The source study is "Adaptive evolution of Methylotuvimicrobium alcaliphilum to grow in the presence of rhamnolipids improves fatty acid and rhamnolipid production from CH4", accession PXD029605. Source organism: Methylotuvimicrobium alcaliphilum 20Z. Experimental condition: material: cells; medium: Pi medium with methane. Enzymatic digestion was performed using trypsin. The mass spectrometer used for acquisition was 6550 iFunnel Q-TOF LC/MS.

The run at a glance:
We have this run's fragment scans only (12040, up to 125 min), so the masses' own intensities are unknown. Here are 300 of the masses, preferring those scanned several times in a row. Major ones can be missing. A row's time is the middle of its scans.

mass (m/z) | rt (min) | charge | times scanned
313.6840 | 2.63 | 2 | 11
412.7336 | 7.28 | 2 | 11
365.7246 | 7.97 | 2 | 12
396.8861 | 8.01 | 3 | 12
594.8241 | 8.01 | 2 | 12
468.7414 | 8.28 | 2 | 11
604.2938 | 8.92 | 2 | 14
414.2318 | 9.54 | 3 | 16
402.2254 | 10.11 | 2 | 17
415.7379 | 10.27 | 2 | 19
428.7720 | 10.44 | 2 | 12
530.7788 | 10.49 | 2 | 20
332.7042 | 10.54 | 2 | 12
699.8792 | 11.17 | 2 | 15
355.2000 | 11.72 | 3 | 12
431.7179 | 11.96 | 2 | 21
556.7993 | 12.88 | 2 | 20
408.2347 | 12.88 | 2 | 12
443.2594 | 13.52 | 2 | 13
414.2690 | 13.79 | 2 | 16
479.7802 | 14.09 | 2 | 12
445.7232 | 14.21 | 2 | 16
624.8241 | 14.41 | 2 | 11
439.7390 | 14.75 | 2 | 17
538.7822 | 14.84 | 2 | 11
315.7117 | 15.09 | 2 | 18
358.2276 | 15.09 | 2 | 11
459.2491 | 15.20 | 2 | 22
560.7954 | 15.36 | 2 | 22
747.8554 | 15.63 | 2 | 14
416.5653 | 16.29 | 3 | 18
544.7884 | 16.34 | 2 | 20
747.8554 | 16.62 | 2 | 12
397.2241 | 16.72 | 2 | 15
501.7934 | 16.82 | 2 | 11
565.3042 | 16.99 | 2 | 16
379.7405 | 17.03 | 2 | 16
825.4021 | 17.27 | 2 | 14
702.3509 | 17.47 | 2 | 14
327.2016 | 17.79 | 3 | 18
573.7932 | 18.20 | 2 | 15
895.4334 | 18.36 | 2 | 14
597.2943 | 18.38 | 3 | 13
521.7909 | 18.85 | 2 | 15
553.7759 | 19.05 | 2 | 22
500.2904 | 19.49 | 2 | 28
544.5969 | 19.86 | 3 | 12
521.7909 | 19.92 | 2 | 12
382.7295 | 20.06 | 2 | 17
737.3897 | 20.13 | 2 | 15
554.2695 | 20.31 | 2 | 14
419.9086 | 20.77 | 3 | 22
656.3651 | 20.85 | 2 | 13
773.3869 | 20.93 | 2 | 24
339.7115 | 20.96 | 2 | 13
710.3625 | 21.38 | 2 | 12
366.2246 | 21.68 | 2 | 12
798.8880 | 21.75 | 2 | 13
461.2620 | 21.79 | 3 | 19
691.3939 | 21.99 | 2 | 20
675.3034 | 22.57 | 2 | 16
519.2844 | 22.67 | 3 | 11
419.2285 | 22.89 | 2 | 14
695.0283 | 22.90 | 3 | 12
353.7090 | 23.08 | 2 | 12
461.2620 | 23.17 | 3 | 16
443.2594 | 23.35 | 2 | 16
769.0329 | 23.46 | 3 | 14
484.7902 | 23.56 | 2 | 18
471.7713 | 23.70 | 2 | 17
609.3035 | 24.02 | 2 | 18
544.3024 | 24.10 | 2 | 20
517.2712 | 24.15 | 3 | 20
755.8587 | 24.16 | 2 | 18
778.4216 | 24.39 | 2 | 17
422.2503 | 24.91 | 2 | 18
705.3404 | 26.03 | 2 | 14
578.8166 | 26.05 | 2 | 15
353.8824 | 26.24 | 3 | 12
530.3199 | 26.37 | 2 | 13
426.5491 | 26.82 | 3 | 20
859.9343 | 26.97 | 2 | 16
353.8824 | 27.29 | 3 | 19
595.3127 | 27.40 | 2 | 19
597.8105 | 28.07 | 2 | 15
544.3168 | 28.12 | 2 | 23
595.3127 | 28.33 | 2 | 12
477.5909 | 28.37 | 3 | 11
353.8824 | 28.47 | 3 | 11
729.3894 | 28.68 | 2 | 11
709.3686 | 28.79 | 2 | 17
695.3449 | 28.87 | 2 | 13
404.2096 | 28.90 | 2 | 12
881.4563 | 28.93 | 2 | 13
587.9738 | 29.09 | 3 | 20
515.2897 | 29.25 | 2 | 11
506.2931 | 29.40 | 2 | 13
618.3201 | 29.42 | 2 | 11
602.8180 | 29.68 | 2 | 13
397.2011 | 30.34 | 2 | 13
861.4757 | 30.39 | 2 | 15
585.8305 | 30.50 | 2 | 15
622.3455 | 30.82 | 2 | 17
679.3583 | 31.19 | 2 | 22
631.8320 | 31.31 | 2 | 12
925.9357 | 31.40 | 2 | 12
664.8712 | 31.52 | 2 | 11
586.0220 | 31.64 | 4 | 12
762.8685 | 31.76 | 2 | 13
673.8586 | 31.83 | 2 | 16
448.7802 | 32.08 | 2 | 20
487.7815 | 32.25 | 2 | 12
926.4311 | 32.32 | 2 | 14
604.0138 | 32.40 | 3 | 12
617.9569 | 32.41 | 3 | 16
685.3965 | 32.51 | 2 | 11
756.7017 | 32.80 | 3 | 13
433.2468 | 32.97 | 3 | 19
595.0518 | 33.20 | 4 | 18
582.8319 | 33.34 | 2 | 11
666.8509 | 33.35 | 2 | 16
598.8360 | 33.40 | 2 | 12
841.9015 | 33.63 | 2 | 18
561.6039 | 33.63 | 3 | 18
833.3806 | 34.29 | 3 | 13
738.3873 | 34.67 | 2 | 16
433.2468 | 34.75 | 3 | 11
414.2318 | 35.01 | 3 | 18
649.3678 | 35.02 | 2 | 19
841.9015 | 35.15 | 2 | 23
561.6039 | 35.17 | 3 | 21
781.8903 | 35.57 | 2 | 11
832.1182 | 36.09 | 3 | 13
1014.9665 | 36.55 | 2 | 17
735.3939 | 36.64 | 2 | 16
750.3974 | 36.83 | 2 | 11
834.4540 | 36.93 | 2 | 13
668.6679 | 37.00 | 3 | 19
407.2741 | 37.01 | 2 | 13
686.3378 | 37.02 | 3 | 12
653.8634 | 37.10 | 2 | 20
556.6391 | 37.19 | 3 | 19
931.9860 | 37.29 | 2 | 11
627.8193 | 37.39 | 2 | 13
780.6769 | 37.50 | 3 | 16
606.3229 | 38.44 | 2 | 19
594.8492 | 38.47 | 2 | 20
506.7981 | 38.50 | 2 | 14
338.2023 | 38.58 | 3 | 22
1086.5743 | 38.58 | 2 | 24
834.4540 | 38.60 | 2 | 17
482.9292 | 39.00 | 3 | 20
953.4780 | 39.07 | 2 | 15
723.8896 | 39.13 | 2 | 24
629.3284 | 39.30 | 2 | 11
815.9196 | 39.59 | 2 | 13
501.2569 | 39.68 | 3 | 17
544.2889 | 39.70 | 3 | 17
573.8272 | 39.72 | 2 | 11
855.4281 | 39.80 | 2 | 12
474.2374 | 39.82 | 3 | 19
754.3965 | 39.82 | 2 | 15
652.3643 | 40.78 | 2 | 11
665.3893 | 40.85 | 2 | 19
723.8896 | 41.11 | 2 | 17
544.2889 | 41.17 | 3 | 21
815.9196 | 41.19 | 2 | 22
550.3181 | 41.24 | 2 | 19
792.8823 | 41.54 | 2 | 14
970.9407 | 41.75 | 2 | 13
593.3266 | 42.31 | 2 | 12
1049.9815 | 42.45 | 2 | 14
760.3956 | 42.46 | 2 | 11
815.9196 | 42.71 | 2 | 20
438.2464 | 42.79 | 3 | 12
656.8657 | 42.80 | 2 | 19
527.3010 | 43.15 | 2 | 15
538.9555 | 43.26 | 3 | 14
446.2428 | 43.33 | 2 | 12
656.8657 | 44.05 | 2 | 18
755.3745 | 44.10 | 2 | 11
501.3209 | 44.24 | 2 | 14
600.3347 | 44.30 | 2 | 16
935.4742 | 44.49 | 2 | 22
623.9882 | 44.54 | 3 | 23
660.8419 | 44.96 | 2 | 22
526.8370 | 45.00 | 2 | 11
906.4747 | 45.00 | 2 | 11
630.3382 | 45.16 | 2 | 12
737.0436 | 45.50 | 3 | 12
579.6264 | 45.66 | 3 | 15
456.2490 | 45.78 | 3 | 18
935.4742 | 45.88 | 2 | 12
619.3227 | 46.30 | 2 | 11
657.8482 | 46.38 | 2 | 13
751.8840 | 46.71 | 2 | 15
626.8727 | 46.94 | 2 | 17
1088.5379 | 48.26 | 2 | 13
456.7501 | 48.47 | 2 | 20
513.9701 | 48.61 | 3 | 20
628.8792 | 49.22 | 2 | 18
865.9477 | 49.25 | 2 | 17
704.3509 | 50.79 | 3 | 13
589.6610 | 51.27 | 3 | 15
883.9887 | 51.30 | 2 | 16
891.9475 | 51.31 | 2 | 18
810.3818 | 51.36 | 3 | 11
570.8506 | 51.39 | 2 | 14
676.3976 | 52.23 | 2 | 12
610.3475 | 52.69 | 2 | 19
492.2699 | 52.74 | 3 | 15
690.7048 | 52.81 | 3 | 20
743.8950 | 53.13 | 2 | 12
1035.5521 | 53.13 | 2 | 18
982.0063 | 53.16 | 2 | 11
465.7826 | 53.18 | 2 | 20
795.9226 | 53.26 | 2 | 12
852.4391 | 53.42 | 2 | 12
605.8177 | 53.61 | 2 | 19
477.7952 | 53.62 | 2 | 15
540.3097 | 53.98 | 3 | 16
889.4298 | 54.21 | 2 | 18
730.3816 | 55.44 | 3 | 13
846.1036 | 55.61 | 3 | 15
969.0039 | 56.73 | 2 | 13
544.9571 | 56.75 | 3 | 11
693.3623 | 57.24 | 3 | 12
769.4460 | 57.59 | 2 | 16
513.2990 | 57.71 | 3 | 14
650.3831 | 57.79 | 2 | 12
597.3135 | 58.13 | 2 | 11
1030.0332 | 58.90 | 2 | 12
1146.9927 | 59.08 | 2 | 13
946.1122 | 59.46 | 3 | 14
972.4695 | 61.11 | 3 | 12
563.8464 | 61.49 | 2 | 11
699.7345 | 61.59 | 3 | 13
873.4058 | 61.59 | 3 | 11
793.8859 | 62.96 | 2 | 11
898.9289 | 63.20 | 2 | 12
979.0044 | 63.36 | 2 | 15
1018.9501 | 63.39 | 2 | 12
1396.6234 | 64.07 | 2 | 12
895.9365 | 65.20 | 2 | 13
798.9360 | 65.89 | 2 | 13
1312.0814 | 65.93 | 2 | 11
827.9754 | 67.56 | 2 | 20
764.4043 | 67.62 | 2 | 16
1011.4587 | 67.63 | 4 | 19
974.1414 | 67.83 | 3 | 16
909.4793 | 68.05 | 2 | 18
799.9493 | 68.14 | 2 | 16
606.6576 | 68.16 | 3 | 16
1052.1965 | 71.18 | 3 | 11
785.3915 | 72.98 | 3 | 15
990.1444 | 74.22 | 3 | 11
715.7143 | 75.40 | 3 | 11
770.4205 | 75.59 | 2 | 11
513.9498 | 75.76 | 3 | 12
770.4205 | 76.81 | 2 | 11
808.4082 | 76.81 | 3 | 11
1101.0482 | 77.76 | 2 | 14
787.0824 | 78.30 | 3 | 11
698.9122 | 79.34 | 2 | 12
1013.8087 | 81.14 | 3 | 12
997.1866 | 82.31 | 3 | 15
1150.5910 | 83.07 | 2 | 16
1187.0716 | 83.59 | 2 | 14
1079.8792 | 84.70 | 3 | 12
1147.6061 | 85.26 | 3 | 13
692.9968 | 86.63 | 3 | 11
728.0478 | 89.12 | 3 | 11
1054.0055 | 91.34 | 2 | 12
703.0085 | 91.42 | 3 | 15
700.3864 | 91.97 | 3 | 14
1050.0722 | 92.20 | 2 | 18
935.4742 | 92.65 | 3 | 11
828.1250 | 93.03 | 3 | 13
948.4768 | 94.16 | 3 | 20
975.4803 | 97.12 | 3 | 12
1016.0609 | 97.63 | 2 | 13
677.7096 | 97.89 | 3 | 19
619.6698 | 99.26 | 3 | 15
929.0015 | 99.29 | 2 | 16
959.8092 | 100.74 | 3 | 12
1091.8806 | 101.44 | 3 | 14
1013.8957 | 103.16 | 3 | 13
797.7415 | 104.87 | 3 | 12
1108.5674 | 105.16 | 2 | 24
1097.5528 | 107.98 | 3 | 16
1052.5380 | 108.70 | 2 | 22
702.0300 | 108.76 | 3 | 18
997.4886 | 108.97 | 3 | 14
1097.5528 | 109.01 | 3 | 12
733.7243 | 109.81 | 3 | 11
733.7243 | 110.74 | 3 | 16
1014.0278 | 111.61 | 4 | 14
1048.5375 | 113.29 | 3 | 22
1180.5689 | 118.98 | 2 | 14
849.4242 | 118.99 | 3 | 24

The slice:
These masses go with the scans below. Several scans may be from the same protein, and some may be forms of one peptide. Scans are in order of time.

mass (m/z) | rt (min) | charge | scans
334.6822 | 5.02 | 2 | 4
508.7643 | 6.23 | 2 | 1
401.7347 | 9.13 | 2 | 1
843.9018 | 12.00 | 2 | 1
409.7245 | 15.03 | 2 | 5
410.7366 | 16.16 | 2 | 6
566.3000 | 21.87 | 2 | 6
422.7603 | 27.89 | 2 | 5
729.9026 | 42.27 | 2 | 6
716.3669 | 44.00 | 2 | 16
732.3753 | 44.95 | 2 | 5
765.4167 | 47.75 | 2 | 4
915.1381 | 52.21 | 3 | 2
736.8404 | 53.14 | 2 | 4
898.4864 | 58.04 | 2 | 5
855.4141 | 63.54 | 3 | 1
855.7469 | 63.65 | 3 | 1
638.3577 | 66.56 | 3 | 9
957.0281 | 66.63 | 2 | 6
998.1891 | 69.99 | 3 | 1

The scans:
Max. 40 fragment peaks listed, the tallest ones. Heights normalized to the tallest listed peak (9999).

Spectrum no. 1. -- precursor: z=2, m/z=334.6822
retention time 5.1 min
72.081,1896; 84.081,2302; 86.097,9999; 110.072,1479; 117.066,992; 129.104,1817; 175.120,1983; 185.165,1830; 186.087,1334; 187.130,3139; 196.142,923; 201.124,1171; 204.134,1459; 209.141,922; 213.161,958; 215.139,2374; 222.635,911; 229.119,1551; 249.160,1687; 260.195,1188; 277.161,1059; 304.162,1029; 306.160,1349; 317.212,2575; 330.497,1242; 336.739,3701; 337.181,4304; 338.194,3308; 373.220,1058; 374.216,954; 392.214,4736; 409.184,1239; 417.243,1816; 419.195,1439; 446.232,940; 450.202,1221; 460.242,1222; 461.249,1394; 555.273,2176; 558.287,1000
What each peak is: none
Leading candidate: no reliable match

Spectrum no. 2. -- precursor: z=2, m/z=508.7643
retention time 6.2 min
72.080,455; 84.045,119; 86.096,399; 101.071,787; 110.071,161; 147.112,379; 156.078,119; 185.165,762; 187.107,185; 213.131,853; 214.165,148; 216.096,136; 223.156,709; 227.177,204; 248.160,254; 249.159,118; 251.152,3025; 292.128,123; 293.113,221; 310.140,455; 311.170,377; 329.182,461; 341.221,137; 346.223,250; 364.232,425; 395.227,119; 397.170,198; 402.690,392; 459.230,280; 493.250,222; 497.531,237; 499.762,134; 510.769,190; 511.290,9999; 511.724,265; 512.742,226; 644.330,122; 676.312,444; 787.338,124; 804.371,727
What each peak is:
147.112 y1
676.312 y6
804.371 y7
402.690 y7(2+)
459.230 y8(2+)
341.221 b3
787.338 y7-NH3
185.165 a2
499.762 precursor-H2O(2+)
72.080 imm. V
84.045 imm. E-H2O
86.096 imm. L/I
101.071 imm. Q
Leading candidate: VLQEEEAAK (confidence 99%)
Source protein: ATP-dependent protease ATPase subunit HslU (hslU, G4SVW7)

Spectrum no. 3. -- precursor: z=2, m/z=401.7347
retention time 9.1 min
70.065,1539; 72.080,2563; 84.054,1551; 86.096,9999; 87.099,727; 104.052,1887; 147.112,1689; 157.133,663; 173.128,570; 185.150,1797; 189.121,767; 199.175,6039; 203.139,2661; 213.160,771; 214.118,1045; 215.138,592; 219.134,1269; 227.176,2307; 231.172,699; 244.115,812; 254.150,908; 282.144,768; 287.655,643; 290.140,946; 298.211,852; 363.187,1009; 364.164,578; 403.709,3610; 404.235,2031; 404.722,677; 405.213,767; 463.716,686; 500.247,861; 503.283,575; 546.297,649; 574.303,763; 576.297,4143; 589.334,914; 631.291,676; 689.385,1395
What each peak is:
147.112 y1
363.187 y3
576.297 y5
689.385 y6
227.176 b2
72.080 imm. V
86.096 imm. L/I
87.099 imm. L/I+i
Leading candidate: LLNVTDK (confidence 95%)
Source protein: Chaperone protein ClpB (clpB, G4T1Z0)

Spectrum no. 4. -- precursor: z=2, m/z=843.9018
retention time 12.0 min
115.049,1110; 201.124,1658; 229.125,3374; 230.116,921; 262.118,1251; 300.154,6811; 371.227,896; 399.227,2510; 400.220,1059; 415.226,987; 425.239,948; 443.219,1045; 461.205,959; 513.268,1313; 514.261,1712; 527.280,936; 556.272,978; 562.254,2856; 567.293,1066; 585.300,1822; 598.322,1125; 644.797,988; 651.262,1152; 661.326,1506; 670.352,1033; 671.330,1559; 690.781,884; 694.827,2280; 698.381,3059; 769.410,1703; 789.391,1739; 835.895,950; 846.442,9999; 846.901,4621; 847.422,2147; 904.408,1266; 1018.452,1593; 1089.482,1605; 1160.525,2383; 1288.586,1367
What each peak is:
461.205 y4
562.254 y5
661.326 y6
789.391 y8
904.408 y9
1018.452 y10
1089.482 y11
1160.525 y12
1288.586 y13
644.797 y13(2+)
300.154 b3
399.227 b4
527.280 b5
598.322 b6
201.124 a2
371.227 a4
Leading candidate: DLAVQAANDGAVTGNDR (confidence 99%)
Source protein: Flagellin (lafA, G4T1L9)

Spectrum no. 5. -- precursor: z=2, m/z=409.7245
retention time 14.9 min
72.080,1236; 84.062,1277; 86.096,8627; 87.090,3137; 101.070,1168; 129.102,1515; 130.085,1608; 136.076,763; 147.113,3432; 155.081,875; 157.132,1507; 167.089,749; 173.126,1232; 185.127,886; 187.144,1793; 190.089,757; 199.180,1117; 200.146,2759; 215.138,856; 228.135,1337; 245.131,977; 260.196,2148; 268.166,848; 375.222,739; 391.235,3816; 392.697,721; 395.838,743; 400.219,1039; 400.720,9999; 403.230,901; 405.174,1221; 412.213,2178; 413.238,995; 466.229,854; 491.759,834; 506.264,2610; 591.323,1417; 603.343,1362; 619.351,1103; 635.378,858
What each peak is:
147.113 y1
260.196 y2
391.235 y3
506.264 y4
619.351 y5
129.102 y1-H2O
130.085 y1-NH3
101.070 a1
400.720 precursor-H2O(2+)
157.132 AL-CO internal
185.127 AL internal
245.131 ML internal
86.096 imm. L/I
Leading candidate: QALDMLK (confidence 98%)
Source protein: NAD(P)-dependent methylene tetrahydromethanopterin dehydrogenase (mtdB, G4SX06)

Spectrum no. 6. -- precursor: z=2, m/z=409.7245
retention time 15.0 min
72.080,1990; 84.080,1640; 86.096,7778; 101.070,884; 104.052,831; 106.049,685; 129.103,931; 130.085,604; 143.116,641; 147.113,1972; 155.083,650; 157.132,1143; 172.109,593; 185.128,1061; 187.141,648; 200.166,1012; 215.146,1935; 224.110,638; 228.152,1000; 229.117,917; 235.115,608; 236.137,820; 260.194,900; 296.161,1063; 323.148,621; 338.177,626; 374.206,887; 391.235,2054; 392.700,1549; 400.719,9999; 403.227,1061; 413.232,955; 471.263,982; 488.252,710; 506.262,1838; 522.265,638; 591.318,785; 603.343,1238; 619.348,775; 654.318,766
Same precursor as scan 5 and at about the same time. Shared peaks include scan 5's y1, y2, y3, y4 and y5.
What each peak is:
147.113 y1
260.194 y2
391.235 y3
506.262 y4
619.348 y5
129.103 y1-H2O
130.085 y1-NH3
374.206 y3-NH3
488.252 y4-H2O
296.161 b3-NH3
654.318 b6-H2O
101.070 a1
172.109 a2
400.719 precursor-H2O(2+)
157.132 AL-CO internal
185.128 AL internal
229.117 LD internal
84.080 imm. K-NH3
86.096 imm. L/I
104.052 imm. M
Leading candidate: QALDMLK (confidence 98%)
Source protein: NAD(P)-dependent methylene tetrahydromethanopterin dehydrogenase (mtdB, G4SX06)

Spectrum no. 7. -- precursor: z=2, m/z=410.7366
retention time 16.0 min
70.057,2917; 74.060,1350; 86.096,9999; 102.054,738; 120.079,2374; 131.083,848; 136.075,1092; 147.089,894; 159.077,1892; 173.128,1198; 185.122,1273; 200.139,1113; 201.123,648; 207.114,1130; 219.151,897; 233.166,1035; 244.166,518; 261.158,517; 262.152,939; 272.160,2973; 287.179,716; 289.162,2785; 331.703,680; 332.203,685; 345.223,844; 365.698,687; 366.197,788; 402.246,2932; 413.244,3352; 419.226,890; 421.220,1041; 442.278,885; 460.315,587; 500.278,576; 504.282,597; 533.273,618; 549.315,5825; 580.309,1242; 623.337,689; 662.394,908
What each peak is:
289.162 y3
402.246 y4
549.315 y5
662.394 y6
331.703 y6(2+)
159.077 b2
272.160 b3
419.226 b4
74.060 a1
131.083 a2
244.166 a3
233.166 IF-CO internal
261.158 IF internal
86.096 imm. L/I
120.079 imm. F
Leading candidate: TGIFIGGR (confidence 95%)
Source protein: NAD(P)-dependent methylene tetrahydromethanopterin dehydrogenase (mtdB, G4SX06)

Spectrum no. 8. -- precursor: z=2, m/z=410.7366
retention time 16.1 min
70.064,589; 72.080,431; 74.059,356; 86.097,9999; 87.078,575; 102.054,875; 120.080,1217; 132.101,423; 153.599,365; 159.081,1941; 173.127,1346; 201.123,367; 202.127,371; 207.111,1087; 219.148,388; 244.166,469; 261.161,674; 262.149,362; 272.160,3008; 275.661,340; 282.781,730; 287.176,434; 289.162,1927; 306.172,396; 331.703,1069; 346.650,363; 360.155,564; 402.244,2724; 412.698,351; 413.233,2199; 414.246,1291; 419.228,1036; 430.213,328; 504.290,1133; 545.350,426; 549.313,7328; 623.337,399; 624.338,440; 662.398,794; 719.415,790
Same precursor as scan 7 and at about the same time. Shared peaks include that scan's b3, b4, y3, y4, y5, y6 and y6(2+).
What each peak is:
289.162 y3
402.244 y4
549.313 y5
662.398 y6
331.703 y6(2+)
719.415 y7
272.160 b3
419.228 b4
244.166 a3
261.161 IF internal
74.059 imm. T
86.097 imm. L/I
120.080 imm. F
Leading candidate: TGIFIGGR (confidence 95%)
Source protein: NAD(P)-dependent methylene tetrahydromethanopterin dehydrogenase (mtdB, G4SX06)

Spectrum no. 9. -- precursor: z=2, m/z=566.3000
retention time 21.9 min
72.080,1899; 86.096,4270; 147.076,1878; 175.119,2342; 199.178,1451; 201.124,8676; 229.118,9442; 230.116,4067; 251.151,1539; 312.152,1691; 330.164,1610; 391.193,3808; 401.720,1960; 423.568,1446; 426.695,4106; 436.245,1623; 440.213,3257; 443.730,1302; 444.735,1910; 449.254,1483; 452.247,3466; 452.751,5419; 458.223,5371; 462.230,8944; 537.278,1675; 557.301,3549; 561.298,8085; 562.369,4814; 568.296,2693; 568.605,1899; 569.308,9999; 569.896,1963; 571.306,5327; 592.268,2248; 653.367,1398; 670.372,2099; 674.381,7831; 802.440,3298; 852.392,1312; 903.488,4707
What each peak is:
175.119 y1
391.193 y3
462.230 y4
561.298 y5
674.381 y6
802.440 y7
401.720 y7(2+)
903.488 y8
452.247 y8(2+)
229.118 b2
330.164 b3
458.223 b4
571.306 b5
670.372 b6
443.730 y8-NH3(2+)
312.152 b3-H2O
440.213 b4-H2O
201.124 a2
557.301 precursor-H2O(2+)
72.080 imm. V
86.096 imm. L/I
Leading candidate: DITQLVATDR (confidence 99%)
Source protein: Protein HflC (hflC, G4T2J7)

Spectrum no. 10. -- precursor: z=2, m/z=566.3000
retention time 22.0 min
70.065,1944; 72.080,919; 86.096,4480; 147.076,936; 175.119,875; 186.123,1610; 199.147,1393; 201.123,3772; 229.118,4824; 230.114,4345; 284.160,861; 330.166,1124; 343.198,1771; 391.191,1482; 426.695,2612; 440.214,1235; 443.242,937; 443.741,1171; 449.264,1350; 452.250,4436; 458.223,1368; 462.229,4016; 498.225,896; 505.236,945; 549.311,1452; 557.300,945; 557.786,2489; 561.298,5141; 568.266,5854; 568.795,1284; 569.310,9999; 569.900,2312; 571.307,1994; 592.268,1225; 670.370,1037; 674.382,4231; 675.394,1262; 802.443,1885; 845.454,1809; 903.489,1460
The same precursor as scan 9 and at about the same time. Shared peaks include scan 9's y1, y3, y4, y5, y6, y7, y8 and y8(2+).
What each peak is:
175.119 y1
391.191 y3
462.229 y4
561.298 y5
674.382 y6
802.443 y7
903.489 y8
452.250 y8(2+)
229.118 b2
330.166 b3
458.223 b4
571.307 b5
670.370 b6
443.242 y8-H2O(2+)
440.214 b4-H2O
201.123 a2
557.300 precursor-H2O(2+)
557.786 precursor-NH3(2+)
230.114 TQ internal
343.198 ITQ internal
72.080 imm. V
86.096 imm. L/I
Leading candidate: DITQLVATDR (confidence 99%)
Source protein: Protein HflC (hflC, G4T2J7)

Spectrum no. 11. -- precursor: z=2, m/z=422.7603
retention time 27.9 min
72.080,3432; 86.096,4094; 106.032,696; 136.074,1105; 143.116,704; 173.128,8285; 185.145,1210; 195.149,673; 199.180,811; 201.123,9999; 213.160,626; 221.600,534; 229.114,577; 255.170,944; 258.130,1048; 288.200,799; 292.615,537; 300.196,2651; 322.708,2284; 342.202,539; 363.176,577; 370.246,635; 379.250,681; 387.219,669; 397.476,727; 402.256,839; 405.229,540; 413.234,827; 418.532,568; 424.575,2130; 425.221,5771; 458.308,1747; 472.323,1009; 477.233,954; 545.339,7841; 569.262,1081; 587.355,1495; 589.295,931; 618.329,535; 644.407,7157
What each peak is:
288.200 y2
458.308 y4
545.339 y5
644.407 y6
322.708 y6(2+)
379.250 y7(2+)
201.123 b2
387.219 b4
370.246 y7-H2O(2+)
173.128 a2
213.160 LV internal
72.080 imm. V
86.096 imm. L/I
Leading candidate: SLVSGILR (confidence 90%)
Source protein: ATP-dependent protease ATPase subunit HslU (hslU, G4SVW7)

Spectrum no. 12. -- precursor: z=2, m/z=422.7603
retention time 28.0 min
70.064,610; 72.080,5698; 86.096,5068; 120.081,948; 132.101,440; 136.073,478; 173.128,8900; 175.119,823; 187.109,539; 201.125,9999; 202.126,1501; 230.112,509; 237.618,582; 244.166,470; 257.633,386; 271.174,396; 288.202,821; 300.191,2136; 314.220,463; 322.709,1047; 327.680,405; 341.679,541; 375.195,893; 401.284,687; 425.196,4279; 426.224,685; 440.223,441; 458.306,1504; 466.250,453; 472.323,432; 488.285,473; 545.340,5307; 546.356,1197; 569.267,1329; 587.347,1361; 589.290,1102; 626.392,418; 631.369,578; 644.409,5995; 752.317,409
Same precursor as scan 11 and at about the same time. Shared peaks include that scan's b2, y2, y4, y5, y6 and y6(2+).
What each peak is:
175.119 y1
288.202 y2
401.284 y3
458.306 y4
545.340 y5
644.409 y6
322.709 y6(2+)
201.125 b2
300.191 b3
271.174 y2-NH3
626.392 y6-H2O
173.128 a2
187.109 VS internal
72.080 imm. V
86.096 imm. L/I
Leading candidate: SLVSGILR (confidence 90%)
Source protein: ATP-dependent protease ATPase subunit HslU (hslU, G4SVW7)

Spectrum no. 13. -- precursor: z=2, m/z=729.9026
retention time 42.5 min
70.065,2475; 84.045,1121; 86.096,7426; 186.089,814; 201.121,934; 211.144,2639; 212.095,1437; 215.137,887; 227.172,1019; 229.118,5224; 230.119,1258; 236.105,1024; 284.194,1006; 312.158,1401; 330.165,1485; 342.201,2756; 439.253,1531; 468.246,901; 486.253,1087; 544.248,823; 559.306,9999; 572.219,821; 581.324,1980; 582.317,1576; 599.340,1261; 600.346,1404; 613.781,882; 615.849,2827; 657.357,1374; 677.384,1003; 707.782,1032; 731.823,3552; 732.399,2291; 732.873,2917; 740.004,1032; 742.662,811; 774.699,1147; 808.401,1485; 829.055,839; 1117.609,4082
What each peak is:
808.401 y8
1117.609 y11
559.306 y11(2+)
615.849 y12(2+)
229.118 b2
342.201 b3
439.253 b4
201.121 a2
211.144 LP internal
70.065 imm. P
84.045 imm. E-H2O
86.096 imm. L/I
230.119 b2+i
Leading candidate: DLLPLVEGSTVSTK (confidence 90%)
Source protein: ATP-dependent protease ATPase subunit HslU (hslU, G4SVW7)

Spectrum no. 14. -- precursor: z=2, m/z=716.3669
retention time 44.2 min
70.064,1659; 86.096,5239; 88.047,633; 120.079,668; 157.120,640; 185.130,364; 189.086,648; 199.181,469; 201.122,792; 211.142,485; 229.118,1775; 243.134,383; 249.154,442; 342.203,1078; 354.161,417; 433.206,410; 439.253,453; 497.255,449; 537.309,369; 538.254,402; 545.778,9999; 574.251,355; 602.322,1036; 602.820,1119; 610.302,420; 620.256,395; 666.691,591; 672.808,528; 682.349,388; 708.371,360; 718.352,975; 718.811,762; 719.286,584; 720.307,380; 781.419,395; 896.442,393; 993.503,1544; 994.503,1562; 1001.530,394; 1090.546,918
What each peak is:
682.349 y6
781.419 y7
896.442 y8
993.503 y9
497.255 y9(2+)
1090.546 y10
545.778 y10(2+)
602.322 y11(2+)
229.118 b2
342.203 b3
439.253 b4
201.122 a2
211.142 LP internal
70.064 imm. P
86.096 imm. L/I
120.079 imm. F
602.820 y11(2+)+i
994.503 y9+i
Leading candidate: IDLPPDVSSSVFR (confidence 90%)
Source protein: Protein HflC (hflC, G4T2J7)

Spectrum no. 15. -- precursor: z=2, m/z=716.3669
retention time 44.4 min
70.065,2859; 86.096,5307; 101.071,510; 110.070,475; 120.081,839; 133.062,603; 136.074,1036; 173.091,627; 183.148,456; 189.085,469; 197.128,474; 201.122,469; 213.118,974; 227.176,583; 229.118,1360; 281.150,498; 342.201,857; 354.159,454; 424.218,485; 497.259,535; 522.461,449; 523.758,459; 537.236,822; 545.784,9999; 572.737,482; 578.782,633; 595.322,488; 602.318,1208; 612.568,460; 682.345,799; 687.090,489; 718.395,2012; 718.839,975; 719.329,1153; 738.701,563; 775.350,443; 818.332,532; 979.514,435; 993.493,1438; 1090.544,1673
Same precursor as scan 14 and at about the same time. The peaks in common include that scan's b2, b3, y6, y9, y9(2+), y10, y10(2+) and y11(2+).
What each peak is:
595.322 y5
682.345 y6
993.493 y9
497.259 y9(2+)
1090.544 y10
545.784 y10(2+)
602.318 y11(2+)
229.118 b2
342.201 b3
201.122 a2
70.065 imm. P
86.096 imm. L/I
120.081 imm. F
Leading candidate: IDLPPDVSSSVFR (confidence 90%)
Source protein: Protein HflC (hflC, G4T2J7)

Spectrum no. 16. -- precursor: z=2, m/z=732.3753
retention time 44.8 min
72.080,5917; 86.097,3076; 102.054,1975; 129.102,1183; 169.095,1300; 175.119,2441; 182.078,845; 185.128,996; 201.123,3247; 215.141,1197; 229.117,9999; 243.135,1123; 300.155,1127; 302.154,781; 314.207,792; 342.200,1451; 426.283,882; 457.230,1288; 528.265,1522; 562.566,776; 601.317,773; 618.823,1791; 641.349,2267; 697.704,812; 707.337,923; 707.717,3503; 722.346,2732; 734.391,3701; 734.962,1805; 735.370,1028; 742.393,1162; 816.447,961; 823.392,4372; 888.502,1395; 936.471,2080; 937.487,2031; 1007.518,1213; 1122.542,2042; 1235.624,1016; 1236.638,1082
What each peak is:
175.119 y1
722.346 y6
823.392 y7
936.471 y8
1007.518 y9
1122.542 y10
1235.624 y11
229.117 b2
342.200 b3
457.230 b4
528.265 b5
641.349 b6
742.393 b7
201.123 a2
314.207 a3
185.128 AL internal
243.135 EL internal
300.155 LDA internal
72.080 imm. V
86.097 imm. L/I
102.054 imm. E
1236.638 y11+i
Leading candidate: VELDALTADDFVR (confidence 90%)
Source protein: ATP-dependent protease ATPase subunit HslU (hslU, G4SVW7)

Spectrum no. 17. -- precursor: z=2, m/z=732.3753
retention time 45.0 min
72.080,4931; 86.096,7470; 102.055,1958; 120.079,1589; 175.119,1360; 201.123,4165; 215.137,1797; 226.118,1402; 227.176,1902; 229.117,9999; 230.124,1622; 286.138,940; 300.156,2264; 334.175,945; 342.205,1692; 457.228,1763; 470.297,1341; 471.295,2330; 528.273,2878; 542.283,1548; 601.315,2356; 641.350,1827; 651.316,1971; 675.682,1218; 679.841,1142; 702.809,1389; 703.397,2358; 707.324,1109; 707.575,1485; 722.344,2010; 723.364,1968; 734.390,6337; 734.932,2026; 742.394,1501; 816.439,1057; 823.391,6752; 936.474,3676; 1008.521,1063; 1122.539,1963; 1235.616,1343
Same precursor as scan 16 and at about the same time. Recurring here: scan 16's b6, b7, y1, y6, y7, y8, y10 and y11.
What each peak is:
175.119 y1
722.344 y6
823.391 y7
936.474 y8
1122.539 y10
1235.616 y11
229.117 b2
342.205 b3
457.228 b4
641.350 b6
742.394 b7
201.123 a2
723.364 precursor-H2O(2+)
215.137 LT internal
300.156 LDA internal
72.080 imm. V
86.096 imm. L/I
102.055 imm. E
120.079 imm. F
Leading candidate: VELDALTADDFVR (confidence 90%)
Source protein: ATP-dependent protease ATPase subunit HslU (hslU, G4SVW7)

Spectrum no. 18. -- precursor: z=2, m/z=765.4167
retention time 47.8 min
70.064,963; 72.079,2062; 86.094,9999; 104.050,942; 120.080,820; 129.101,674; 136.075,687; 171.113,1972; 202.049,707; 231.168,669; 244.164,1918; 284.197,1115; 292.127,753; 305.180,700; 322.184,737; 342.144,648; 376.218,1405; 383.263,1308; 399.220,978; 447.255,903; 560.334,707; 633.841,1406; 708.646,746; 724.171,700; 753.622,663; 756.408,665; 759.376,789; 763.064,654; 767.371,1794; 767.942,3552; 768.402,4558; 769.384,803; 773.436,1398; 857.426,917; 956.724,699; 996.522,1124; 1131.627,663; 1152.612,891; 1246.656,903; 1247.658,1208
What each peak is:
305.180 y3
376.218 y4
447.255 y5
560.334 y6
1131.627 y11
1246.656 y12
171.113 b2
284.197 b3
399.220 b4
857.426 b8
129.101 y1-H2O
756.408 precursor-H2O(2+)
72.079 imm. V
86.094 imm. L/I
1247.658 y12+i
Leading candidate: LGIDTEEVLLAAGTK (confidence 90%)
Source protein: Vi polysaccharide biosynthesis protein vipA/tviB (vipA, G4T2E3)

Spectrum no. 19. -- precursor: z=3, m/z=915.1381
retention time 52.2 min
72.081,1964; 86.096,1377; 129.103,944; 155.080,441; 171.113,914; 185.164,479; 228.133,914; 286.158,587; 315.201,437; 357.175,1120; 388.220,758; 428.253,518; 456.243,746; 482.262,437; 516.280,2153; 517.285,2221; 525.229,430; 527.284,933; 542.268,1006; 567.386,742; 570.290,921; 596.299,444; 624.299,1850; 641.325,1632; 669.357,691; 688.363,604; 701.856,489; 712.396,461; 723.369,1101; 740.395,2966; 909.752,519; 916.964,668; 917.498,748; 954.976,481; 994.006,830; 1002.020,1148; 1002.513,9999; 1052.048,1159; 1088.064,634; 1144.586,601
What each peak is:
388.220 y4
1002.513 y21(2+)
1052.048 y22(2+)
1144.586 y24(2+)
171.113 b2
357.175 b4
456.243 b5
570.290 b6
641.325 b7
740.395 b8
129.103 y1-H2O
994.006 y21-NH3(2+)
624.299 b7-NH3
723.369 b8-NH3
428.253 a5
712.396 a8
155.080 PG internal
72.081 imm. V
86.096 imm. L/I
Leading candidate: VAADVNAVPPSGIAGLDAFHN(+0.98)GAPLPGSK (confidence 60%)
Source protein: NAD(P)-dependent methylene tetrahydromethanopterin dehydrogenase (mtdB, G4SX06), if the peptide is right

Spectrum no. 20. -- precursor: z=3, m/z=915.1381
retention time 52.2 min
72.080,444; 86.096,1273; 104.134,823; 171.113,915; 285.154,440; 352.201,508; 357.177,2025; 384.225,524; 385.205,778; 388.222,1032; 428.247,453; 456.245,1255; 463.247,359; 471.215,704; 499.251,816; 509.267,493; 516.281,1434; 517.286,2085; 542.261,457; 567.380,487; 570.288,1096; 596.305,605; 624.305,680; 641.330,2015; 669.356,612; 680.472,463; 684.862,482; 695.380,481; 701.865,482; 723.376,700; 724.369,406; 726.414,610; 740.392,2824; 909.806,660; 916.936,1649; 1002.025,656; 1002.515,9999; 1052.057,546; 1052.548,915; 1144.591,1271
What each peak is:
388.222 y4
726.414 y8
1002.515 y21(2+)
1052.057 y22(2+)
1144.591 y24(2+)
171.113 b2
357.177 b4
456.245 b5
570.288 b6
641.330 b7
740.392 b8
624.305 b7-NH3
723.376 b8-NH3
285.154 VNA internal
384.225 VNAV internal
72.080 imm. V
86.096 imm. L/I
Leading candidate: VAADVNAVPPSGIAGLDAFHN(+0.98)GAPLPGSK (confidence 75%)
Source protein: NAD(P)-dependent methylene tetrahydromethanopterin dehydrogenase (mtdB, G4SX06), if the peptide is right

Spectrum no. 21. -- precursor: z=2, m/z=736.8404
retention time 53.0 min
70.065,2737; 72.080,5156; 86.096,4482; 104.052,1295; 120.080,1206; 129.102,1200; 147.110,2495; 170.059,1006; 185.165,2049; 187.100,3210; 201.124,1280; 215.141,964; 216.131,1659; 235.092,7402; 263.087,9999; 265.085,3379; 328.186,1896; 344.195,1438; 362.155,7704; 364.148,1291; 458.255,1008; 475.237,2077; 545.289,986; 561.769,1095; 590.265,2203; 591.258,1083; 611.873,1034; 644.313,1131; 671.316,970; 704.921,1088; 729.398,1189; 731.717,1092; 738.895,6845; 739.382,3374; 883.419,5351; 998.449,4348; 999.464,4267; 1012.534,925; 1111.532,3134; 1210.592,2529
What each peak is:
883.419 y7
998.449 y8
1111.532 y9
1210.592 y10
671.316 y11(2+)
263.087 b2
362.155 b3
475.237 b4
590.265 b5
129.102 y1-H2O
235.092 a2
328.186 VID internal
364.148 SEF internal
70.065 imm. P
72.080 imm. V
86.096 imm. L/I
104.052 imm. M
120.080 imm. F
Leading candidate: MMVIDPESEFFK (confidence 90%)
Source protein: Protein HflC (hflC, G4T2J7)

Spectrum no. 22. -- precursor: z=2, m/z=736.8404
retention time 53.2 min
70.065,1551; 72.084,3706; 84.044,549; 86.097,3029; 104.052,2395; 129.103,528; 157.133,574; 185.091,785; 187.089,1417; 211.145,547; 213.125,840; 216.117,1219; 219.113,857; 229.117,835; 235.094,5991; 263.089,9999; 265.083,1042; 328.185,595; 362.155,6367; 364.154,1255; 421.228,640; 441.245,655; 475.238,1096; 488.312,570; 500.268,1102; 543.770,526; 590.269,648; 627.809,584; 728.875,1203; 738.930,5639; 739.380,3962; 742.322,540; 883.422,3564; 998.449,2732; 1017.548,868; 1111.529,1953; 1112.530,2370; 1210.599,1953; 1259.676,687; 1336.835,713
Same precursor as scan 21 and at about the same time. Recurring here: that scan's b2, b3, b4, b5, y7, y8, y9 and y10.
What each peak is:
441.245 y3
883.422 y7
998.449 y8
1111.529 y9
1210.599 y10
263.089 b2
362.155 b3
475.238 b4
590.269 b5
129.103 y1-H2O
235.094 a2
229.117 ID internal
328.185 VID internal
70.065 imm. P
84.044 imm. E-H2O
86.097 imm. L/I
104.052 imm. M
1112.530 y9+i
Leading candidate: MMVIDPESEFFK (confidence 90%)
Source protein: Protein HflC (hflC, G4T2J7)

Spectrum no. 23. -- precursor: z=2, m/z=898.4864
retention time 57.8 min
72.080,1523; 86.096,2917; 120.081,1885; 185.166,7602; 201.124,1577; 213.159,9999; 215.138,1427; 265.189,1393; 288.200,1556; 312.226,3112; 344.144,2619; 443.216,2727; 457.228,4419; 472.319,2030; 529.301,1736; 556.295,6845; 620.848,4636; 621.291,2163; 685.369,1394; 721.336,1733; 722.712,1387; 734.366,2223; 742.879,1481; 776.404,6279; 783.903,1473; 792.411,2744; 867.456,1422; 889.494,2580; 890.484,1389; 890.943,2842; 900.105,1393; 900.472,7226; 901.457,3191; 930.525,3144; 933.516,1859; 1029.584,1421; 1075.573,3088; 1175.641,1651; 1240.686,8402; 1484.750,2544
What each peak is:
288.200 y2
472.319 y4
930.525 y8
1029.584 y9
1240.686 y11
620.848 y11(2+)
685.369 y12(2+)
1484.750 y13
742.879 y13(2+)
792.411 y14(2+)
213.159 b2
312.226 b3
556.295 b5
734.366 y13-NH3(2+)
783.903 y14-NH3(2+)
185.166 a2
889.494 precursor-H2O(2+)
215.138 TI internal
344.144 VDE internal
457.228 LVDE internal
72.080 imm. V
86.096 imm. L/I
Leading candidate: VLVDEPNVEDTIAILR (confidence 99%)
Source protein: Chaperone protein ClpB (clpB, G4T1Z0)

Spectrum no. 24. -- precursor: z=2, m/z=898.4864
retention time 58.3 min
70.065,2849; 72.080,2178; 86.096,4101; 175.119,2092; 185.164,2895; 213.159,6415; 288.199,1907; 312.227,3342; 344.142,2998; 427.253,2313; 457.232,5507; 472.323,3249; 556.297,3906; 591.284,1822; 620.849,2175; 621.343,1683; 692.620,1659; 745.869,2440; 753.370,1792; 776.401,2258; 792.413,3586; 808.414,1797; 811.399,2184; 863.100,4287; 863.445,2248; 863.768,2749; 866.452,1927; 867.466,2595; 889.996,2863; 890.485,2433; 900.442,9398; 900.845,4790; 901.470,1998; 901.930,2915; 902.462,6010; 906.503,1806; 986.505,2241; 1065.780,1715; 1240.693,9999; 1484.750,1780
The same precursor as scan 23 and at about the same time. Recurring here: that scan's b3, b5, y2, y4, y11, y11(2+), y13 and y14(2+).
What each peak is:
175.119 y1
288.199 y2
472.323 y4
1240.693 y11
620.849 y11(2+)
1484.750 y13
792.413 y14(2+)
213.159 b2
312.227 b3
427.253 b4
556.297 b5
866.452 b8
185.164 a2
344.142 VDE internal
70.065 imm. P
72.080 imm. V
86.096 imm. L/I
Leading candidate: VLVDEPNVEDTIAILR (confidence 99%)
Source protein: Chaperone protein ClpB (clpB, G4T1Z0)

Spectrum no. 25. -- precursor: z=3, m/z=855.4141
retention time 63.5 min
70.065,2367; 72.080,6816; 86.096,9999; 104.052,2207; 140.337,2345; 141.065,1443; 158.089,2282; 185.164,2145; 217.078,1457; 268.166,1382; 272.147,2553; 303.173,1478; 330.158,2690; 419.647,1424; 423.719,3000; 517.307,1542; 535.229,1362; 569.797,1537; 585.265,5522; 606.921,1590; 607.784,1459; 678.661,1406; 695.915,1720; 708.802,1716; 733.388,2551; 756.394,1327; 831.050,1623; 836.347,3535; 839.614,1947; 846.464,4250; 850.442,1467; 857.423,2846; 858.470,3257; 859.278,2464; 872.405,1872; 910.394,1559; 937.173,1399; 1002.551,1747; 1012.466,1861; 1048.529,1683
What each peak is:
303.173 y2
517.307 y4
733.388 y6
846.464 y7
1002.551 y9
585.265 b6
158.089 a2
72.080 imm. V
86.096 imm. L/I
104.052 imm. M
Leading candidate: NANDGISMAQTAEAGMGVITDTLQR (confidence 90%)
Source protein: Flagellin (lafA, G4T1L9)

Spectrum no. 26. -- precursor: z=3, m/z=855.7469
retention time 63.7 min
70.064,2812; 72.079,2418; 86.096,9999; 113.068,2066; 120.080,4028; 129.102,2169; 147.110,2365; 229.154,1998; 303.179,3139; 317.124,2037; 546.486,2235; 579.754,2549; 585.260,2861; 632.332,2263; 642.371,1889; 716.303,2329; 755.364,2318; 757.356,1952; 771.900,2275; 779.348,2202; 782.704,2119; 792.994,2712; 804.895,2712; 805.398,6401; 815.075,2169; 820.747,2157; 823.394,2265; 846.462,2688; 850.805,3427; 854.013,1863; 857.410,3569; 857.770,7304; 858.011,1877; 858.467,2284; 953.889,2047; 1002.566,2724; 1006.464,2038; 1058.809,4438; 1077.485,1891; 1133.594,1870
What each peak is:
303.179 y2
632.332 y5
846.462 y7
1002.566 y9
1133.594 y10
585.260 b6
317.124 AGMG internal
72.079 imm. V
86.096 imm. L/I
Leading candidate: NANDGISMAQTAEAGMGVITDTLQR via the M+1 peak (confidence 85%)
Source protein: Flagellin (lafA, G4T1L9)

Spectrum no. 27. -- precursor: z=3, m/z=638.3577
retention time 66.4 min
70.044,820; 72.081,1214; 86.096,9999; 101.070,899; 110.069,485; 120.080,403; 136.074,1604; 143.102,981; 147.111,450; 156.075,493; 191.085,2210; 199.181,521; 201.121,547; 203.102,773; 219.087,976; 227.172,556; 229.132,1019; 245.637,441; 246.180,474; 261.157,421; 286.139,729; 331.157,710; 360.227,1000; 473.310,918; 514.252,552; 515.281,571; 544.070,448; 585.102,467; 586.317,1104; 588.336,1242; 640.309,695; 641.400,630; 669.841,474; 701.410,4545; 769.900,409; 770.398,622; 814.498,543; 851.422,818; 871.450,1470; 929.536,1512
What each peak is:
147.111 y1
246.180 y2
473.310 y4
588.336 y5
701.410 y6
814.498 y7
929.536 y8
203.102 b2
331.157 b3
515.281 b5
586.317 b6
871.450 b9
199.181 II-CO internal
227.172 II internal
286.139 DLG internal
72.081 imm. V
86.096 imm. L/I
101.070 imm. Q
Leading candidate: TTQIAADLGLDIIDVQVK (confidence 99%)
Source protein: Protein HflC (hflC, G4T2J7)

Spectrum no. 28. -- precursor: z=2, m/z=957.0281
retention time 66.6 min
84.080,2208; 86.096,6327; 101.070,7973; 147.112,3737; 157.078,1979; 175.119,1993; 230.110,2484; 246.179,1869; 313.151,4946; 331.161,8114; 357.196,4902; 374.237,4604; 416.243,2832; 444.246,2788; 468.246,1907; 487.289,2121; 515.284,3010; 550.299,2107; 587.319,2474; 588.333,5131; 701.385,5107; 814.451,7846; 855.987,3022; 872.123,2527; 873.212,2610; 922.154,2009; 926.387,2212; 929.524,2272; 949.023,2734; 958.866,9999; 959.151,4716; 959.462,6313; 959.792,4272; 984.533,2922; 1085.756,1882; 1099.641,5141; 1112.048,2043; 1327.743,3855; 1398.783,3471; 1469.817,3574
Same neutral mass as scan 27, in a different charge state and at about the same time. The peaks in common include scan 27's b3, b5, y1, y2, y5 and y8.
What each peak is:
147.112 y1
246.179 y2
374.237 y3
588.333 y5
929.524 y8
1099.641 y10
1327.743 y12
1398.783 y13
1469.817 y14
855.987 y16(2+)
331.161 b3
444.246 b4
515.284 b5
984.533 b10
313.151 b3-H2O
487.289 a5
84.080 imm. K-NH3
86.096 imm. L/I
101.070 imm. Q
Leading candidate: TTQIAADLGLDIIDVQVK (confidence 99%)
Source protein: Protein HflC (hflC, G4T2J7)

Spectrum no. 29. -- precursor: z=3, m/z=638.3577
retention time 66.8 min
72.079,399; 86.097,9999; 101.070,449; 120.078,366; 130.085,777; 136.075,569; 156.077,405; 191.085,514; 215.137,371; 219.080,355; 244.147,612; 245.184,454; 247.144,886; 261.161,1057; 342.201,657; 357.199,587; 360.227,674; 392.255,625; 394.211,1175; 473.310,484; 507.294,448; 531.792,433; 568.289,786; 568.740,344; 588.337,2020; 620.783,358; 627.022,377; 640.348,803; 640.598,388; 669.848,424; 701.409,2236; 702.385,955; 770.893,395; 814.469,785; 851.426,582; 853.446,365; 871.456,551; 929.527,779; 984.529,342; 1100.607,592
Same precursor as scan 27 and at about the same time. The peaks in common include that scan's b9, y4, y5, y6 and y8.
What each peak is:
473.310 y4
588.337 y5
701.409 y6
929.527 y8
871.456 b9
984.529 b10
130.085 y1-NH3
342.201 y6-H2O(2+)
853.446 b9-H2O
72.079 imm. V
86.097 imm. L/I
101.070 imm. Q
Leading candidate: TTQIAADLGLDIIDVQVK (confidence 90%)
Source protein: Protein HflC (hflC, G4T2J7)

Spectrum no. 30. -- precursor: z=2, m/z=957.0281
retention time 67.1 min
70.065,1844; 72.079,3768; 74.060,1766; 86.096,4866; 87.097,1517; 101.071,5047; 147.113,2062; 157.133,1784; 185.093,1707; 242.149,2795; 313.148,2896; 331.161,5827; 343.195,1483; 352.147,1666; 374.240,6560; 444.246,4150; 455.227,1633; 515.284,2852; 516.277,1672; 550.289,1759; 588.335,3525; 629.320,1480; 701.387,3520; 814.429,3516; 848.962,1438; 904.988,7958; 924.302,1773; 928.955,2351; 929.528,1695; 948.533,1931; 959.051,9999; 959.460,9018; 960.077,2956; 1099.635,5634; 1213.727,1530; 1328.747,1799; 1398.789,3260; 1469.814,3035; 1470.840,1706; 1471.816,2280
The same precursor as scan 28. The peaks in common include that scan's b5, y1, y3, y5, y8, y10, y13 and y14.
What each peak is:
147.113 y1
374.240 y3
588.335 y5
929.528 y8
1099.635 y10
1398.789 y13
1469.814 y14
331.161 b3
444.246 b4
515.284 b5
814.429 b8
185.093 b2-H2O
313.148 b3-H2O
74.060 a1
948.533 precursor-NH3(2+)
242.149 QI internal
343.195 TQI internal
72.079 imm. V
86.096 imm. L/I
101.071 imm. Q
Leading candidate: TTQIAADLGLDIIDVQVK (confidence 90%)
Source protein: Protein HflC (hflC, G4T2J7)

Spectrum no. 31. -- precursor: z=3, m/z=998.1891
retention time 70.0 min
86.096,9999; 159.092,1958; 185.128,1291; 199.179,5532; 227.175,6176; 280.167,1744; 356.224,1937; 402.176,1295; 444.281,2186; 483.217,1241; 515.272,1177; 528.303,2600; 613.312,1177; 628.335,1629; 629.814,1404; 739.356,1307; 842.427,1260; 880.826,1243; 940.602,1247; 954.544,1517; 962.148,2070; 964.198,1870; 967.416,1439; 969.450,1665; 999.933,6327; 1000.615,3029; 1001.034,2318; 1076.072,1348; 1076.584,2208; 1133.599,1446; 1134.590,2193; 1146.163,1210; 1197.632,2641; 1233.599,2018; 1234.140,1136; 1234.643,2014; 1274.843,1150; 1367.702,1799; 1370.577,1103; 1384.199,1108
What each peak is:
444.281 y4
1076.072 y19(2+)
1197.632 y21(2+)
227.175 b2
356.224 b3
528.303 b5
842.427 b8
199.179 a2
402.176 THY internal
483.217 PEQQ internal
86.096 imm. L/I
Leading candidate: IIETAAENPEQQILVDLAAQTHYPLSK (confidence 60%)
Source protein: Mobilization protein (MEALZ_0691, G4T1G4), if the peptide is right

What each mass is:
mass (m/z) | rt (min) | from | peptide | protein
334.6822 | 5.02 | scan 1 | unlabelled | -
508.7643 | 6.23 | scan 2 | VLQEEEAAK | hslU
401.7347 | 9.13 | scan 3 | LLNVTDK | clpB
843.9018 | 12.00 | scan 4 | DLAVQAANDGAVTGNDR | lafA
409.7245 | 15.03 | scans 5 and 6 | QALDMLK | mtdB
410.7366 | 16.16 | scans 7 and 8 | TGIFIGGR | mtdB
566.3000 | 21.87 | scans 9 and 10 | DITQLVATDR | hflC
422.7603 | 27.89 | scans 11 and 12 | SLVSGILR | hslU
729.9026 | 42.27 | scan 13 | DLLPLVEGSTVSTK | hslU
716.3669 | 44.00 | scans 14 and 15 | IDLPPDVSSSVFR | hflC
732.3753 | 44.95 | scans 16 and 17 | VELDALTADDFVR | hslU
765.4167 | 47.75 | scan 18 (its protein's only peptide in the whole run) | LGIDTEEVLLAAGTK | vipA (rests on one peptide)
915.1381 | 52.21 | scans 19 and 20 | VAADVNAVPPSGIAGLDAFHN(+0.98)GAPLPGSK (uncertain) | mtdB, if the peptide is right
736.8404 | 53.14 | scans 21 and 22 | MMVIDPESEFFK | hflC
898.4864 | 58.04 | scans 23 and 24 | VLVDEPNVEDTIAILR | clpB
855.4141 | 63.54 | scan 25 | NANDGISMAQTAEAGMGVITDTLQR | lafA
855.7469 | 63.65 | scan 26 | NANDGISMAQTAEAGMGVITDTLQR via the M+1 peak | lafA
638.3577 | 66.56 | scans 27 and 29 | TTQIAADLGLDIIDVQVK | hflC
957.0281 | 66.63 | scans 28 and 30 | TTQIAADLGLDIIDVQVK | hflC
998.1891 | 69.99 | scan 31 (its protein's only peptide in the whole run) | IIETAAENPEQQILVDLAAQTHYPLSK (uncertain) | Mobilization protein (G4T1G4), if the peptide is right (rests on one peptide)

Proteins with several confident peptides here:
- Scans 2, 11, 12, 13, 16 and 17: 4 peptides of ATP-dependent protease ATPase subunit HslU (hslU, G4SVW7). These scans cover residues 38-45, 220-228, 278-291 and 328-340 of its 441 residues.
- Scans 3, 23 and 24: 2 peptides of Chaperone protein ClpB (clpB, G4T1Z0). These scans cover residues 90-96 and 336-351 of its 859 residues.
- Scans 4, 25 and 26: 2 peptides of Flagellin (lafA, G4T1L9). These scans cover residues 67-91 and 94-110 of its 283 residues.
- Scans 5, 6, 7 and 8: 2 peptides of NAD(P)-dependent methylene tetrahydromethanopterin dehydrogenase (mtdB, G4SX06). These scans cover residues 62-69 and 73-79 of its 302 residues. Scans 19 and 20 may belong here too.
- Scans 9, 10, 14, 15, 21, 22, 27, 28, 29 and 30: 4 peptides of Protein HflC (hflC, G4T2J7). These scans cover residues 129-138, 149-166, 168-180 and 268-279 of its 285 residues.